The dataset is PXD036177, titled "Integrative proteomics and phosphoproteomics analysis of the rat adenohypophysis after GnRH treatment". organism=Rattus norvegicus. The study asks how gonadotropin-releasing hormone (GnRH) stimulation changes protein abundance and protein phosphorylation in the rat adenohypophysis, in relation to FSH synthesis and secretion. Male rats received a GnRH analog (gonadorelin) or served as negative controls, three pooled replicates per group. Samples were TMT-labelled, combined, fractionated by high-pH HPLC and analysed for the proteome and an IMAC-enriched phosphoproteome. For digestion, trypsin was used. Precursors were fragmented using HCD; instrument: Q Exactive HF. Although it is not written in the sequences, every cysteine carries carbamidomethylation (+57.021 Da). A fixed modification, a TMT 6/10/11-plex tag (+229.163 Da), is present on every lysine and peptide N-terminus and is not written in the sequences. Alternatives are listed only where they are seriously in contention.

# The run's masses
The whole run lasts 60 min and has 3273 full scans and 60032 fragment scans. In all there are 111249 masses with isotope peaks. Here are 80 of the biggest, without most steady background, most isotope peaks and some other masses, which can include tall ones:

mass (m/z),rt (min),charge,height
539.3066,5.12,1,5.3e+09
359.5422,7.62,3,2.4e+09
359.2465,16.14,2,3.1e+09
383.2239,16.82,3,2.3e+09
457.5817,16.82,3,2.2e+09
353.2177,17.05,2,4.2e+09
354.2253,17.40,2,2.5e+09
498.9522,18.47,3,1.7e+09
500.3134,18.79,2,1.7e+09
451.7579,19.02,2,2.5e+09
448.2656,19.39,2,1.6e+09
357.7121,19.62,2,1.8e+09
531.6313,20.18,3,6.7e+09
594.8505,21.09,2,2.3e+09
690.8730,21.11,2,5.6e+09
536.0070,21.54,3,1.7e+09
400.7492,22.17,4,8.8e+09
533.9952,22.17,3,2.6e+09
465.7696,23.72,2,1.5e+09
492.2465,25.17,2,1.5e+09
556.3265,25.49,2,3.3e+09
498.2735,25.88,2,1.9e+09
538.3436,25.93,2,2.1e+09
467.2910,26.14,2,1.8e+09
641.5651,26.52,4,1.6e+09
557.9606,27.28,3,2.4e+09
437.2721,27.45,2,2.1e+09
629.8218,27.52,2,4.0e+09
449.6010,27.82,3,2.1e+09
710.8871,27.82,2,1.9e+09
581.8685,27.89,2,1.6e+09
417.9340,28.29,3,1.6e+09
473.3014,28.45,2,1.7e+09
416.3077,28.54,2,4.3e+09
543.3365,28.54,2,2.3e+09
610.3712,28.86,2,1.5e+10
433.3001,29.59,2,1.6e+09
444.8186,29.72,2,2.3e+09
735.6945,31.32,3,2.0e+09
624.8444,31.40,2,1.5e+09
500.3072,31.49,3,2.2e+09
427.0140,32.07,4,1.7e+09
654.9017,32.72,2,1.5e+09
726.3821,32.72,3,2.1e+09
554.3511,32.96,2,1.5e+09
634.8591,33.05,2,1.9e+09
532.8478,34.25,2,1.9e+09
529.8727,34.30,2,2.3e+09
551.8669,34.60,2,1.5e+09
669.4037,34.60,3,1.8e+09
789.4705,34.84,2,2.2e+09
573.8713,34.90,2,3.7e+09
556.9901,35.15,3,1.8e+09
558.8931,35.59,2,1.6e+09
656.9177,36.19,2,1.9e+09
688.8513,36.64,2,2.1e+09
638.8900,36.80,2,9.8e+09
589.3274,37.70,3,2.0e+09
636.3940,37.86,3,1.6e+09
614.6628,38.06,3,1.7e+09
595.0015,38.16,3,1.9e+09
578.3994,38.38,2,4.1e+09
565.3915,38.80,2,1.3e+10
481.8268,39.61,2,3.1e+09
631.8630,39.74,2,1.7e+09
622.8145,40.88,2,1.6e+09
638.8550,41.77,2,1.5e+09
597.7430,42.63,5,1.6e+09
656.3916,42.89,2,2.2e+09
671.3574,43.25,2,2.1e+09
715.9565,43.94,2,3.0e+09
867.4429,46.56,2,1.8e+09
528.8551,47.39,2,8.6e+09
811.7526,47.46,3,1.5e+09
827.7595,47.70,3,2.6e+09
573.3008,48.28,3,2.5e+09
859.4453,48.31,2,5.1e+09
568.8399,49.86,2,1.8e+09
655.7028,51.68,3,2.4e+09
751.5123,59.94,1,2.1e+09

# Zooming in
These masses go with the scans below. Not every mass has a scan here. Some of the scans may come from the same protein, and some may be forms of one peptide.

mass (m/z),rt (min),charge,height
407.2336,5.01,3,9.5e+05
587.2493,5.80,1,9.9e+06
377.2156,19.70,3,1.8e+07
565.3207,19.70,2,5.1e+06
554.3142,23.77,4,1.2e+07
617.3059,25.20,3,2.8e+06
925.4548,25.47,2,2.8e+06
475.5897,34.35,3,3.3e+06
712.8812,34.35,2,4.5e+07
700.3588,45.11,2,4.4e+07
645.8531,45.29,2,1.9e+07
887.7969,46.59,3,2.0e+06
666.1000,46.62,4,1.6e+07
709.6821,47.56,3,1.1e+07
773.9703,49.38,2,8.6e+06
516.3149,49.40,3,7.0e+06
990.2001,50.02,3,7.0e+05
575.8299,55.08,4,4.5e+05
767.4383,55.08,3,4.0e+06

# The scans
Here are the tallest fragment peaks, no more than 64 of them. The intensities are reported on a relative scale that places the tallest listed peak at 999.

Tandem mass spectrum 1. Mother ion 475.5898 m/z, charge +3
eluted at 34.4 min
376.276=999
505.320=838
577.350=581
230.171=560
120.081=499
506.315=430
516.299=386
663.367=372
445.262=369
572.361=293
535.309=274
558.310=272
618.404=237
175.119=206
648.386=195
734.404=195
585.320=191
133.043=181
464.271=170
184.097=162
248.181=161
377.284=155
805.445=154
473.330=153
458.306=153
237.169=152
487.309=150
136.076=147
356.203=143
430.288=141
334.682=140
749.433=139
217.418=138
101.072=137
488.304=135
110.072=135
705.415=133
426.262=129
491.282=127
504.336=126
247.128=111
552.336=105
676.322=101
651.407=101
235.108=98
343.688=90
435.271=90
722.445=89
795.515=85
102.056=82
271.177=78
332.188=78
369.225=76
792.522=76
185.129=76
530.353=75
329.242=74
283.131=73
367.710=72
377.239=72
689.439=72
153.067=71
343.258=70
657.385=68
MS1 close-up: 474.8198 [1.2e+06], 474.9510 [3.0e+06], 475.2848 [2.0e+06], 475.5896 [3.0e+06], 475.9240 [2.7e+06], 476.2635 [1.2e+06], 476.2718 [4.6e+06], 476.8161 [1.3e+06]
Interpretation: SAGACTAAAFLR
Reliability: 99%
Other contenders: n/a
From: Cytosol aminopeptidase (Lap3, Q68FS4)
Assigned peaks: 120.08 is imm(F), 133.04 is imm(C(cam)), 175.12 is y1, 230.17 is whole tag, 271.18 is y2-17, 435.27 is y3, 445.26 is b3, 488.30 is a4, 506.32 is y4, 516.30 is b4, 577.35 is y5, 648.39 is y6, 676.32 is b5, 749.43 is y7

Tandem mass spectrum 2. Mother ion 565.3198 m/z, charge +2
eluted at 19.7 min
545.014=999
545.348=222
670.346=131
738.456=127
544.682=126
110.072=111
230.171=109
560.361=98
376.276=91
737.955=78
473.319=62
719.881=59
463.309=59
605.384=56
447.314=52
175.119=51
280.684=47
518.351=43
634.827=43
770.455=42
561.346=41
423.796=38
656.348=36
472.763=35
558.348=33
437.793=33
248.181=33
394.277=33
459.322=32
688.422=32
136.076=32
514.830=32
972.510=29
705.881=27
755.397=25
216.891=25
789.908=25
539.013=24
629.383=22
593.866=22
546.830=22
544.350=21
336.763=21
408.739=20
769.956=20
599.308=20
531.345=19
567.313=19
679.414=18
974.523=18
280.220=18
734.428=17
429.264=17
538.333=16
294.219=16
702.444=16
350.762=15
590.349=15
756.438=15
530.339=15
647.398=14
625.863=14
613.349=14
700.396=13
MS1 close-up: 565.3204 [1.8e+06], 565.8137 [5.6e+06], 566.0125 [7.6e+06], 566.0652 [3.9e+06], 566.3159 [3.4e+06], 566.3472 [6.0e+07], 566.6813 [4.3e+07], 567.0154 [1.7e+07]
Interpretation: AEHFLQR
Reliability: 90%
Other contenders: n/a
From: Exostosin-like 2 (Extl2, F7F8T0)
Assigned peaks: 110.07 is imm(H), 175.12 is y1, 230.17 is whole tag, 567.31 is b3, 700.40 is y5

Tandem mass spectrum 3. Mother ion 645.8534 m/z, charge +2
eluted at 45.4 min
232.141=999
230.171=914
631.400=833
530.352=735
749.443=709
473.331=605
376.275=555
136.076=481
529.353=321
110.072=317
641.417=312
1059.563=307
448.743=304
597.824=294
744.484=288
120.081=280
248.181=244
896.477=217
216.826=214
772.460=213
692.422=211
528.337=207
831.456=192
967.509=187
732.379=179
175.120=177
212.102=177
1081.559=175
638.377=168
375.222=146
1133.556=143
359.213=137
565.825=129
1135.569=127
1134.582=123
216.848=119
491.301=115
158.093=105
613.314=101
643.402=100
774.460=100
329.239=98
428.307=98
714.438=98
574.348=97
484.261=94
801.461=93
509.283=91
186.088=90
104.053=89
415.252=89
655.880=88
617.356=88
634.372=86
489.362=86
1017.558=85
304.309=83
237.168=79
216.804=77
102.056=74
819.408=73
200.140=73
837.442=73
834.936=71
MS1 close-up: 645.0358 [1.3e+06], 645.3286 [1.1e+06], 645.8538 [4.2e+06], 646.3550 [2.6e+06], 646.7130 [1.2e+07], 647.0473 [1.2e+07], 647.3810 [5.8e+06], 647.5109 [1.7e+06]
Interpretation: EIMEVLDGR
Reliability: 99%
Other contenders: n/a
From: Coiled-coil and C2 domain-containing protein 1B (Cc2d1b, Q5FVK6)
Assigned peaks: 102.06 is imm(E), 104.05 is imm(M), 158.09 is y1-17, 175.12 is y1, 230.17 is whole tag, 232.14 is y2, 359.21 is b1, 732.38 is b4, 819.41 is y7, 831.46 is b5, 1059.56 is b7
Probably co-isolated: VVTYGM(ox)ANLLTGPK (3+), giving 376.28 is y1, 428.31 is b2, 473.33 is y2, 529.35 is b3, 530.35 is y3, 631.40 is y4, 692.42 is b4, 744.48 is y5, 749.44 is b5, 896.48 is b6, 967.51 is b7, 1081.56 is b8

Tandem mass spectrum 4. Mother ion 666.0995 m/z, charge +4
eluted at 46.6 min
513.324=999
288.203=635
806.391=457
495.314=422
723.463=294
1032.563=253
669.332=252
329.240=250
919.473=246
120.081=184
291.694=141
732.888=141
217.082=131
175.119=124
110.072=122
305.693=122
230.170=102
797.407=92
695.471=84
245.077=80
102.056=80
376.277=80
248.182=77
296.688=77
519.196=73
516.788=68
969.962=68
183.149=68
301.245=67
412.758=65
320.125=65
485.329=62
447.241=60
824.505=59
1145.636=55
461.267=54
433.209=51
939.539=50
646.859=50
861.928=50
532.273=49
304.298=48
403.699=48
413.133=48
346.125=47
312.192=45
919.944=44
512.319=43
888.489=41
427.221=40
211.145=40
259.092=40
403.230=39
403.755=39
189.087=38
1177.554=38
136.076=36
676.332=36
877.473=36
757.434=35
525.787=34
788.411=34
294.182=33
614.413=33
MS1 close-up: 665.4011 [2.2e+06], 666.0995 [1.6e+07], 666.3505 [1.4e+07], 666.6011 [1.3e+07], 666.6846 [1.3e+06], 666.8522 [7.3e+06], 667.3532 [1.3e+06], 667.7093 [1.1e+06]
Interpretation: VPSPLTDEEGDFILIHHEDLR
Reliability: 99%
Other contenders: n/a
From: Coiled-coil and C2 domain-containing protein 1B (Cc2d1b, Q5FVK6)
Assigned peaks: 102.06 is imm(E), 110.07 is imm(H), 120.08 is imm(F), 175.12 is y1, 183.15 is internal PL-28, 189.09 is internal TD-28, 211.15 is internal PL, 217.08 is internal TD, 230.17 is whole tag, 245.08 is internal DE, 259.09 is internal EE, 288.20 is y2, 294.18 is internal PLT-18, 301.25 is a1, 312.19 is internal PLT, 320.13 is internal GDF, 329.24 is b1, 346.13 is internal TDE, 403.23 is y3, 403.70 is y6(2+), 427.22 is internal PLTD, 433.21 is internal GDFI, 485.33 is a3, 495.31 is b3-18, 513.32 is b3, 516.79 is y8(2+), 519.20 is internal HHED, 532.27 is y4, 646.86 is y10(2+), 669.33 is y5, 695.47 is a5, 723.46 is b5, 732.89 is y12(2+), 797.41 is y13(2+), 806.39 is y6, 824.51 is b6, 861.93 is y14(2+), 919.47 is y7, 939.54 is b7, 969.96 is y16(2+), 1032.56 is y8, 1145.64 is y9

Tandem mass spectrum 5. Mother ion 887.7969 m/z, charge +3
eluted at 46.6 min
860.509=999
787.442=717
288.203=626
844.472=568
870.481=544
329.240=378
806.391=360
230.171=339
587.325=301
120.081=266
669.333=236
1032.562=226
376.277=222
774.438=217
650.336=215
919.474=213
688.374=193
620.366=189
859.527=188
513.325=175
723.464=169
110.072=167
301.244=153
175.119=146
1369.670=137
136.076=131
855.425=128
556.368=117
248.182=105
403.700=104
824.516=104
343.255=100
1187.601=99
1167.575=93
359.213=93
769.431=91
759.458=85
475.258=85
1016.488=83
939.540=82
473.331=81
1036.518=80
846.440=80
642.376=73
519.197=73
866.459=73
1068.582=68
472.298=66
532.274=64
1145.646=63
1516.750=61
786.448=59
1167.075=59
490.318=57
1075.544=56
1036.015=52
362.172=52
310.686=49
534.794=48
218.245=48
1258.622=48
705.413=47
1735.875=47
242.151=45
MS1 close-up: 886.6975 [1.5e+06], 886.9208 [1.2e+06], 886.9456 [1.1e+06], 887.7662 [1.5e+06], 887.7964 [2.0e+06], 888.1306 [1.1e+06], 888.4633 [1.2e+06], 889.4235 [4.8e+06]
The same neutral mass as scan 4, in a different charge state and at about the same time. The peaks in common include scan 4's y2, y4, y5, y6, y6(2+), y7, y8 and y9.
Interpretation: VPSPLTDEEGDFILIHHEDLR
Reliability: 99%
Other contenders: n/a
From: Coiled-coil and C2 domain-containing protein 1B (Cc2d1b, Q5FVK6)
Assigned peaks: 110.07 is imm(H), 120.08 is imm(F), 175.12 is y1, 230.17 is whole tag, 288.20 is y2, 301.24 is a1, 329.24 is b1, 403.70 is y6(2+), 513.33 is b3, 519.20 is internal HHED, 532.27 is y4, 669.33 is y5, 723.46 is b5, 806.39 is y6, 824.52 is b6, 919.47 is y7, 939.54 is b7, 1032.56 is y8, 1068.58 is b8, 1145.65 is y9, 1167.08 is y20(2+), 1167.58 is y20(2+)+i, 1187.60 is b19(2+), 1369.67 is b11, 1516.75 is b12

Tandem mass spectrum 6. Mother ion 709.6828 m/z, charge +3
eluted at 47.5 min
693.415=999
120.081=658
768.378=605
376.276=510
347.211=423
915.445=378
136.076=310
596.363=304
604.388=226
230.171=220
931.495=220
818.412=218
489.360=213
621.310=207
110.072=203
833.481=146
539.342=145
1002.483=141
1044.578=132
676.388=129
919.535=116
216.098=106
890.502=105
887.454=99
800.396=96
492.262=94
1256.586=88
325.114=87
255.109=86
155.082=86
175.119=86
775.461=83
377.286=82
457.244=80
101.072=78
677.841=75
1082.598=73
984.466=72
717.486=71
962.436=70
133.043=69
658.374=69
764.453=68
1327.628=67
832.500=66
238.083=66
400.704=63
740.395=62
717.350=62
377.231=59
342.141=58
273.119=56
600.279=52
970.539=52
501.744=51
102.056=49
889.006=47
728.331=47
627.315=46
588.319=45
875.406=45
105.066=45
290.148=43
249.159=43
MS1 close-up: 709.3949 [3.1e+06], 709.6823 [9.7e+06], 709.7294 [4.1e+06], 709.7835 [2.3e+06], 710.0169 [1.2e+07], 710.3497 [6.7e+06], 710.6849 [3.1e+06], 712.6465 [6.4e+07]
Interpretation: FPTTVCTESFQFYDR
Reliability: 90%
Other contenders: n/a
From: General transcription factor 3C polypeptide 1 (Gtf3c1, Q63505)
Assigned peaks: 101.07 is imm(Q), 102.06 is imm(E), 120.08 is imm(F), 133.04 is imm(C(cam)), 136.08 is imm(Y), 175.12 is y1, 230.17 is whole tag, 273.12 is y2-17, 290.15 is y2, 600.28 is y4, 658.37 is b4-18, 676.39 is b4, 728.33 is y5, 775.46 is b5, 875.41 is y6, 962.44 is y7

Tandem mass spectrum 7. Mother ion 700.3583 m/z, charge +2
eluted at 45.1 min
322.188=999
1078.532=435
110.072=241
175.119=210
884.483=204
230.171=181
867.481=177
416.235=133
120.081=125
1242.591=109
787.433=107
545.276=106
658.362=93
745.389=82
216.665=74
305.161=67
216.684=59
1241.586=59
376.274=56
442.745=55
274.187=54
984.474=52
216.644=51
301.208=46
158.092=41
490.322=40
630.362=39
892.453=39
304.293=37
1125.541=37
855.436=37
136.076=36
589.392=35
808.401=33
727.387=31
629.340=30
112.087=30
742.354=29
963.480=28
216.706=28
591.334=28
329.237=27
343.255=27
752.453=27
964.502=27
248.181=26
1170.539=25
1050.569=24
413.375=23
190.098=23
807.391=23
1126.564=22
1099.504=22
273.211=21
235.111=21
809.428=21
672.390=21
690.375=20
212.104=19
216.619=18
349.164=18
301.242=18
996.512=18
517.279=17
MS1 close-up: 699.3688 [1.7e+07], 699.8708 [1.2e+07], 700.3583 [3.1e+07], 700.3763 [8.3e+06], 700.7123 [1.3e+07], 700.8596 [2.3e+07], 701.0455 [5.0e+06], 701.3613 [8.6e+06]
Interpretation: ADEISFADFR
Reliability: 99%
Other contenders: n/a
From: Rab3 GTPase-activating protein catalytic subunit (Rab3gap1, F1LP59)
Assigned peaks: 112.09 is imm(R-17), 120.08 is imm(F), 158.09 is y1-17, 175.12 is y1, 230.17 is whole tag, 273.21 is a1, 301.21 is b1, 305.16 is y2-17, 322.19 is y2, 416.24 is b2, 517.28 is a3, 545.28 is b3, 630.36 is a4, 658.36 is b4, 727.39 is b5-18, 742.35 is y6, 745.39 is b5, 855.44 is y7, 892.45 is b6, 984.47 is y8, 1078.53 is b8, 1099.50 is y9

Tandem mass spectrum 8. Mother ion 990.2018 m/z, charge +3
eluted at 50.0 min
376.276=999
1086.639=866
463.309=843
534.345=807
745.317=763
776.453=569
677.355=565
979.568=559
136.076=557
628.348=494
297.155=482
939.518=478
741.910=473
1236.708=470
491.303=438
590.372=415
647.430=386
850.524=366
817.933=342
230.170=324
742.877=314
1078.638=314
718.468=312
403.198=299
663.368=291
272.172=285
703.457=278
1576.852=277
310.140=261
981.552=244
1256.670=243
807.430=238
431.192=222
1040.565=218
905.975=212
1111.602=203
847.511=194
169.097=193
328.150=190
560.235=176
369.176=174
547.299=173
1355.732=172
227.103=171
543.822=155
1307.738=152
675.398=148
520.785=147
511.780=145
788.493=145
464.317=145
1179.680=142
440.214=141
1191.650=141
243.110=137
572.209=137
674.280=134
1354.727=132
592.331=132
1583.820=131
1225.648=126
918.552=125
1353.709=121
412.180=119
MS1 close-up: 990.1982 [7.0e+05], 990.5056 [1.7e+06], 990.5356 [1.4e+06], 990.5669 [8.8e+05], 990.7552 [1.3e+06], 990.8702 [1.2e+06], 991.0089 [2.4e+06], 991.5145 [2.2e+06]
Interpretation: LREPLSSQDVQMVTENWLVLEPR
Reliability: 90%
Other contenders: n/a
From: Coiled-coil and C2 domain-containing protein 1B (Cc2d1b, Q5FVK6)
Assigned peaks: 230.17 is whole tag, 272.17 is y2, 628.35 is b9(2+), 741.91 is b11(2+), 807.43 is b12(2+), 1256.67 is y10, 1355.73 is y11
Probably co-isolated: SFQALYTANQMVNICDPAQPETYPAAEALASK (4+), giving 376.28 is y1, 463.31 is y2, 534.35 is y3, 592.33 is b3, 647.43 is y4, 663.37 is b4, 718.47 is y5, 776.45 is b5, 847.51 is y6, 918.55 is y7, 939.52 is b6, 1040.57 is b7, 1086.64 is y9, 1111.60 is b8, 1225.65 is b9, 1353.71 is b10, 1576.85 is y13, 1583.82 is b12

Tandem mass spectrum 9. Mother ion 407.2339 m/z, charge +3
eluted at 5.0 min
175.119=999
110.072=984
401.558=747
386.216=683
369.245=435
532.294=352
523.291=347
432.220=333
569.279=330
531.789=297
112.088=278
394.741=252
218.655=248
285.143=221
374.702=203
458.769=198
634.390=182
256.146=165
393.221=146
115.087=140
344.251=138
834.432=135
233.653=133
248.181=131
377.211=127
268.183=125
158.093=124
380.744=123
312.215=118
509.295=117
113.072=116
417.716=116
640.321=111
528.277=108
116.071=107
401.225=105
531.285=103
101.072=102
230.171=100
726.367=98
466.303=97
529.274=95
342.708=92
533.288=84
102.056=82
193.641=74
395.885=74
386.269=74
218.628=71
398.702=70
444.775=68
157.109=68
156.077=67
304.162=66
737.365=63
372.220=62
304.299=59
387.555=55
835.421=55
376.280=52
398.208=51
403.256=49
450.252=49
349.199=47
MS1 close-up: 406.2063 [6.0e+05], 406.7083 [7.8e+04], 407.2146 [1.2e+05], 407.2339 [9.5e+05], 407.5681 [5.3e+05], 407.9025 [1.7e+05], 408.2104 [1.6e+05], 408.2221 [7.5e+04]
Interpretation: RPPAHQER
Reliability: 99%
Other contenders: n/a
From: Coiled-coil and C2 domain-containing protein 1B (Cc2d1b, Q5FVK6)
Assigned peaks: 101.07 is imm(Q), 102.06 is imm(E), 110.07 is imm(H), 112.09 is imm(R-17), 157.11 is y1-18, 158.09 is y1-17, 175.12 is y1, 193.64 is b1(2+), 230.17 is whole tag, 233.65 is b2-17(2+), 285.14 is y4(2+), 304.16 is y2, 386.27 is b1, 394.74 is b5(2+), 401.23 is prec-18(3+), 401.56 is prec-17(3+), 417.72 is y7(2+), 432.22 is y3, 450.25 is b6-17(2+), 458.77 is b6(2+), 466.30 is b2-17, 523.29 is b7(2+), 569.28 is y4, 634.39 is b4-17, 640.32 is y5, 737.37 is y6, 834.43 is y7

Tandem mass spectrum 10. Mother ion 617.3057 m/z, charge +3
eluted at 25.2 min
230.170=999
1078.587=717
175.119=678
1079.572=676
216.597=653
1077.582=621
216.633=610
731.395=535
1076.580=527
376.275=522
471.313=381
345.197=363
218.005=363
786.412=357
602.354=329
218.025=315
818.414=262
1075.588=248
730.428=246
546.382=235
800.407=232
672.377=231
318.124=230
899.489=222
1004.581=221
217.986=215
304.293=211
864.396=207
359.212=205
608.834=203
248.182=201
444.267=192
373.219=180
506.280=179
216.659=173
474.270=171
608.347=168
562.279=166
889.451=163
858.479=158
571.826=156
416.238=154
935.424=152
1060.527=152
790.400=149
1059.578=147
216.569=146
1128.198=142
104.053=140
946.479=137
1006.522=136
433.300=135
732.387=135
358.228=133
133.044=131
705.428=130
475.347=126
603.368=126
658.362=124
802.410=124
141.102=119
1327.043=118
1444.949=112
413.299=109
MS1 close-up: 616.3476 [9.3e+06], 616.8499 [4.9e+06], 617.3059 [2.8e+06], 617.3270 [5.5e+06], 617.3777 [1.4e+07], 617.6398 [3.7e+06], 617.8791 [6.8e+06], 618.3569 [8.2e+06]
Interpretation: QLMESPANEM(ox)TPTR
Reliability: 99%
Other contenders: n/a
From: Cytosol aminopeptidase (Lap3, Q68FS4)
Assigned peaks: 104.05 is imm(M), 175.12 is y1, 230.17 is whole tag, 358.23 is b1, 373.22 is y3, 471.31 is b2, 474.27 is y4, 602.35 is b3, 731.40 is b4, 864.40 is y7, 935.42 is y8

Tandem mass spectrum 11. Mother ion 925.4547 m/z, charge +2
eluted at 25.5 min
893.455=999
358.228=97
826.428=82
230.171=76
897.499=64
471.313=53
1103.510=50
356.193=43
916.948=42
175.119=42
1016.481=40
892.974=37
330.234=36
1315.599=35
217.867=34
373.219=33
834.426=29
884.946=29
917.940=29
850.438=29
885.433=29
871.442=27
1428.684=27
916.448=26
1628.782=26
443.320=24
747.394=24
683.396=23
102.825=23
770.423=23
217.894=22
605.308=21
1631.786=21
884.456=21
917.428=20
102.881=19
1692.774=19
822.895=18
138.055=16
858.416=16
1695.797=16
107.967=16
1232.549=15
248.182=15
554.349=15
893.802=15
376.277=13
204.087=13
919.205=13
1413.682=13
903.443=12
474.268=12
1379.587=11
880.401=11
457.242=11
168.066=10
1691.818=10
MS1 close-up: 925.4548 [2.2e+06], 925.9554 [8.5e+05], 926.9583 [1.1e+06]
Same neutral mass as scan 10, at another charge and at about the same time. A modification may sit on another residue here, which would move the fragments between the two sites. Recurring here: scan 10's b1, b2, y1, y3 and y4.
Interpretation: QLM(ox)ESPANEMTPTR
Reliability: 99%
Other contenders: n/a
From: Cytosol aminopeptidase (Lap3, Q68FS4)
Assigned peaks: 175.12 is y1, 230.17 is whole tag, 330.23 is a1, 356.19 is y3-17, 358.23 is b1, 373.22 is y3, 443.32 is a2, 457.24 is y4-17, 471.31 is b2, 474.27 is y4, 554.35 is b3-64, 605.31 is y5, 683.40 is b4-64, 747.39 is b4, 770.42 is b5-64, 834.43 is b5, 893.46 is prec-64(2+), 916.45 is prec-18(2+), 916.95 is prec-17(2+), 1016.48 is y9, 1103.51 is y10, 1232.55 is y11, 1315.60 is y12-64, 1379.59 is y12, 1413.68 is b11-64, 1428.68 is y13-64

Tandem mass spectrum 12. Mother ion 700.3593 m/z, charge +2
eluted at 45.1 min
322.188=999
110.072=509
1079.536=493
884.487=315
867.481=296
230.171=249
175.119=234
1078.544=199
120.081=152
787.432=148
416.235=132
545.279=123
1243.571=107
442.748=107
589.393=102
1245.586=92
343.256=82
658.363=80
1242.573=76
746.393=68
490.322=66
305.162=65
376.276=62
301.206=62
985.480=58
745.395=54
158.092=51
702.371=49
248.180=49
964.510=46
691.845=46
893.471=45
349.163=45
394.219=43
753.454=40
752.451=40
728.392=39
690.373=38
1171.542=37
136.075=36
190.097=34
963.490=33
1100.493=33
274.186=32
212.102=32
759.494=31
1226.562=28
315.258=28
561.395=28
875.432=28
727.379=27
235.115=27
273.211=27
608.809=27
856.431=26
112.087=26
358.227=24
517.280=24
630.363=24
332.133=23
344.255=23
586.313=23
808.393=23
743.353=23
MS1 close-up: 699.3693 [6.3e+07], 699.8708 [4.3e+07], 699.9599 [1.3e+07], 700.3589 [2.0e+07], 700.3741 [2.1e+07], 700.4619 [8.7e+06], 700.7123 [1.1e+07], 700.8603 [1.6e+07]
The same precursor as scan 7 and at about the same time. Shared peaks include scan 7's b1, b2, b3, b4, b5, y1 and y2.
Interpretation: ADEISFADFR
Reliability: 99%
Other contenders: n/a
From: Rab3 GTPase-activating protein catalytic subunit (Rab3gap1, F1LP59)
Assigned peaks: 112.09 is imm(R-17), 120.08 is imm(F), 158.09 is y1-17, 175.12 is y1, 230.17 is whole tag, 273.21 is a1, 301.21 is b1, 305.16 is y2-17, 322.19 is y2, 416.24 is b2, 517.28 is a3, 545.28 is b3, 630.36 is a4, 658.36 is b4, 691.85 is prec-17(2+), 727.38 is b5-18, 745.40 is b5

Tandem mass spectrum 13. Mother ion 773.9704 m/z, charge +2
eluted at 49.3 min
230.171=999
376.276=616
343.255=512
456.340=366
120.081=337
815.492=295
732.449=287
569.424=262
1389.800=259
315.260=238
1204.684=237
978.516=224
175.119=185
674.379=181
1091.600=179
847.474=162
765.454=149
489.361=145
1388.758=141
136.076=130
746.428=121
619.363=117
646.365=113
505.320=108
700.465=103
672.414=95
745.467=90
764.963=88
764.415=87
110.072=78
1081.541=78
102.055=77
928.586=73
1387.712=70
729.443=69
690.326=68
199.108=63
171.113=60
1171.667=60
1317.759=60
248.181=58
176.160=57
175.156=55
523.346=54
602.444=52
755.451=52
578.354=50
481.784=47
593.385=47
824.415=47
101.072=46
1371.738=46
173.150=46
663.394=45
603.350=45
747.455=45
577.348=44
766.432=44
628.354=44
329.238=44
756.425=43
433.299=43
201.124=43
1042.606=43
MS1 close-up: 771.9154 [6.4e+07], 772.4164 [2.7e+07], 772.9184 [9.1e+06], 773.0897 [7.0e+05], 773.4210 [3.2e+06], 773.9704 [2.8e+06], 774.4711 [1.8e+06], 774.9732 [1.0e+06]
Interpretation: ILLMDLNEK
Reliability: 99%
Other contenders: n/a
From: Serum paraoxonase/arylesterase 1 (Pon1, P55159)
Assigned peaks: 102.06 is imm(E), 230.17 is whole tag, 315.26 is a1, 343.26 is b1, 376.28 is y1, 456.34 is b2, 505.32 is y2, 569.42 is b3, 619.36 is y3, 700.47 is b4, 732.45 is y4, 764.96 is prec-18(2+), 765.45 is prec-17(2+), 815.49 is b5, 847.47 is y5, 978.52 is y6, 1091.60 is y7, 1171.67 is b8, 1204.68 is y8

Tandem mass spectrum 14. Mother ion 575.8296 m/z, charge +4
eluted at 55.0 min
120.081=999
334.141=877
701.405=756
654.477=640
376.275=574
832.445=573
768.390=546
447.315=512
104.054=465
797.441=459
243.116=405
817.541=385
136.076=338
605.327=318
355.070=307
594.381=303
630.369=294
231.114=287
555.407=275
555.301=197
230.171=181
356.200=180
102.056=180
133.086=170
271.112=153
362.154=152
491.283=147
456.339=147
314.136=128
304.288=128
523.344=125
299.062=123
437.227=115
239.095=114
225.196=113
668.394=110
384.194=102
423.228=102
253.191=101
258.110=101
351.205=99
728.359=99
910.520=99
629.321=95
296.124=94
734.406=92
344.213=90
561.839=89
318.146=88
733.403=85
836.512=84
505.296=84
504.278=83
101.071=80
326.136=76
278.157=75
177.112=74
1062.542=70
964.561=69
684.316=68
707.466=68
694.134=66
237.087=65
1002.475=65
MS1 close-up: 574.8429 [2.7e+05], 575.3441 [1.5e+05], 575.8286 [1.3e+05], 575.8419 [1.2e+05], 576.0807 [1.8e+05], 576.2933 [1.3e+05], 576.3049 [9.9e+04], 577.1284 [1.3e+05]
Interpretation: NPNLEIPDTLQELFAK
Reliability: 99%
Other contenders: n/a
From: General transcription factor 3C polypeptide 1 (Gtf3c1, Q63505)
Assigned peaks: 101.07 is imm(Q), 102.06 is imm(E), 120.08 is imm(F), 230.17 is whole tag, 296.12 is internal PDT-18, 314.14 is internal PDT, 344.21 is b1, 376.28 is y1, 447.32 is y2, 555.30 is b3, 594.38 is y3, 668.39 is b4, 684.32 is internal PDTLQE, 707.47 is y4, 797.44 is b5, 836.51 is y5, 910.52 is b6, 964.56 is y6

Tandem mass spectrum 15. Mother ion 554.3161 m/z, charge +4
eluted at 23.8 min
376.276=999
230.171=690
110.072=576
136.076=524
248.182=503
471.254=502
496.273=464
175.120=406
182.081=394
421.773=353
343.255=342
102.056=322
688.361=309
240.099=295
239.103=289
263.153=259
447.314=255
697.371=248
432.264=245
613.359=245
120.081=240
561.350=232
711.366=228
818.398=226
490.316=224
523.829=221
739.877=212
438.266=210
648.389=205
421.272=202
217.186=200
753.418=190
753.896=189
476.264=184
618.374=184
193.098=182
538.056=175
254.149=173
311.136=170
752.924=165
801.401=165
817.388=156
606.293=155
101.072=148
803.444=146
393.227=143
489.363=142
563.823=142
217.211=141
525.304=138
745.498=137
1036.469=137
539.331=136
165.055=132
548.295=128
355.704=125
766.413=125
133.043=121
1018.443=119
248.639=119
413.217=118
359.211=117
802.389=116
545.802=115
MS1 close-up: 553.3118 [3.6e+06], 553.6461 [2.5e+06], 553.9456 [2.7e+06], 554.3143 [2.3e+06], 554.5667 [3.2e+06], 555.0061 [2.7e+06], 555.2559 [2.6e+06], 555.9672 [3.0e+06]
Interpretation: EHLTDEDKLNNAK
Reliability: 99%
Other contenders: n/a
From: Plastin 1 (Pls1, A0A0G2QC04)
Assigned peaks: 102.06 is imm(E), 110.07 is imm(H), 230.17 is whole tag, 248.64 is b2(2+), 355.70 is b4(2+), 359.21 is b1, 376.28 is y1, 413.22 is b5(2+), 447.31 is y2, 476.26 is b8(3+), 496.27 is b2, 561.35 is y3, 752.92 is y9(2+), 803.44 is y10(2+)

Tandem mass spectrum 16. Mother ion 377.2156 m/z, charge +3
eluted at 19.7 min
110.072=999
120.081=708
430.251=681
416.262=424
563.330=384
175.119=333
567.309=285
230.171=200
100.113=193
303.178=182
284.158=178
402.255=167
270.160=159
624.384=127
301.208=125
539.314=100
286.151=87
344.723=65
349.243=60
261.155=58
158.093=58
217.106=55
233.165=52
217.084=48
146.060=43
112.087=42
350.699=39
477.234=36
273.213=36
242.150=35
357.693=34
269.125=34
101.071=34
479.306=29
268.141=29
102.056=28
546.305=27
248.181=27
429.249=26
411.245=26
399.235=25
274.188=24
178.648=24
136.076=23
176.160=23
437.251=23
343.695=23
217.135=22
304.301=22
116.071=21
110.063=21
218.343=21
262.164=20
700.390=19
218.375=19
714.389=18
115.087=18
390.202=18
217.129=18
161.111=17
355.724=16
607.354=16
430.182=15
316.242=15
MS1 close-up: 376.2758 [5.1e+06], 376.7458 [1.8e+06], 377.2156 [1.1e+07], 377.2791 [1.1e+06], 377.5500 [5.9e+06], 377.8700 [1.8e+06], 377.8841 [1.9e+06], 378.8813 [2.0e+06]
The same neutral mass as scan 2, in a different charge state and at about the same time. Shared peaks include that scan's b3, y1 and y5.
Interpretation: AEHFLQR
Reliability: 99%
Other contenders: n/a
From: Exostosin-like 2 (Extl2, F7F8T0)
Assigned peaks: 101.07 is imm(Q), 102.06 is imm(E), 110.07 is imm(H), 112.09 is imm(R-17), 120.08 is imm(F), 158.09 is y1-17, 175.12 is y1, 230.17 is whole tag, 242.15 is internal LQ, 273.21 is a1, 284.16 is b3(2+), 286.15 is y2-17, 301.21 is b1, 303.18 is y2, 350.70 is y5(2+), 357.69 is b4(2+), 399.24 is y3-17, 402.26 is a2, 416.26 is y3, 430.25 is b2, 539.31 is a3, 546.31 is y4-17, 563.33 is y4, 567.31 is b3, 700.39 is y5

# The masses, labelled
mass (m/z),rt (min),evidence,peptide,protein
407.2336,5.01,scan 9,RPPAHQER,Cc2d1b
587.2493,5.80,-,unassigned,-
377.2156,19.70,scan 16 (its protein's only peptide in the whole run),AEHFLQR,Extl2 (rests on one peptide)
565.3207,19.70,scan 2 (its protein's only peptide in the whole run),AEHFLQR,Extl2 (rests on one peptide)
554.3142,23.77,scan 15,EHLTDEDKLNNAK,Pls1
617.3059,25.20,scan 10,QLMESPANEM(ox)TPTR,Lap3
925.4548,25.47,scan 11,QLM(ox)ESPANEMTPTR,Lap3
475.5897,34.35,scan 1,SAGACTAAAFLR,Lap3
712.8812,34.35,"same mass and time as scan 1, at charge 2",SAGACTAAAFLR,Lap3
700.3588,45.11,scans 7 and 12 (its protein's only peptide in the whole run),ADEISFADFR,Rab3gap1 (rests on one peptide)
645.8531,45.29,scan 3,EIMEVLDGR,Cc2d1b
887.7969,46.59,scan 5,VPSPLTDEEGDFILIHHEDLR,Cc2d1b
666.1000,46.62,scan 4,VPSPLTDEEGDFILIHHEDLR,Cc2d1b
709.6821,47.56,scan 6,FPTTVCTESFQFYDR,Gtf3c1
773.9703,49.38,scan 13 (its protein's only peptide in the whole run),ILLMDLNEK,Pon1 (rests on one peptide)
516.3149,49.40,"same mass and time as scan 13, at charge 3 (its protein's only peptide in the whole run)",ILLMDLNEK,Pon1 (rests on one peptide)
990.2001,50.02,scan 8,LREPLSSQDVQMVTENWLVLEPR,Cc2d1b
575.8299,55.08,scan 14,NPNLEIPDTLQELFAK,Gtf3c1
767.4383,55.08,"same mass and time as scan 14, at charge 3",NPNLEIPDTLQELFAK,Gtf3c1

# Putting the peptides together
- Scans 1, 10 and 11: 2 peptides of Cytosol aminopeptidase (Lap3, Q68FS4). These scans cover residues 201-214 and 458-469 of its 519 residues.
- Scans 3, 4, 5, 8 and 9: 4 peptides of Coiled-coil and C2 domain-containing protein 1B (Cc2d1b, Q5FVK6). These scans cover residues 231-238, 583-603, 805-813 and 826-848 of its 850 residues.
- Scans 6 and 14: 2 peptides of General transcription factor 3C polypeptide 1 (Gtf3c1, Q63505). These scans cover residues 1377-1392 and 1508-1522 of its 2148 residues.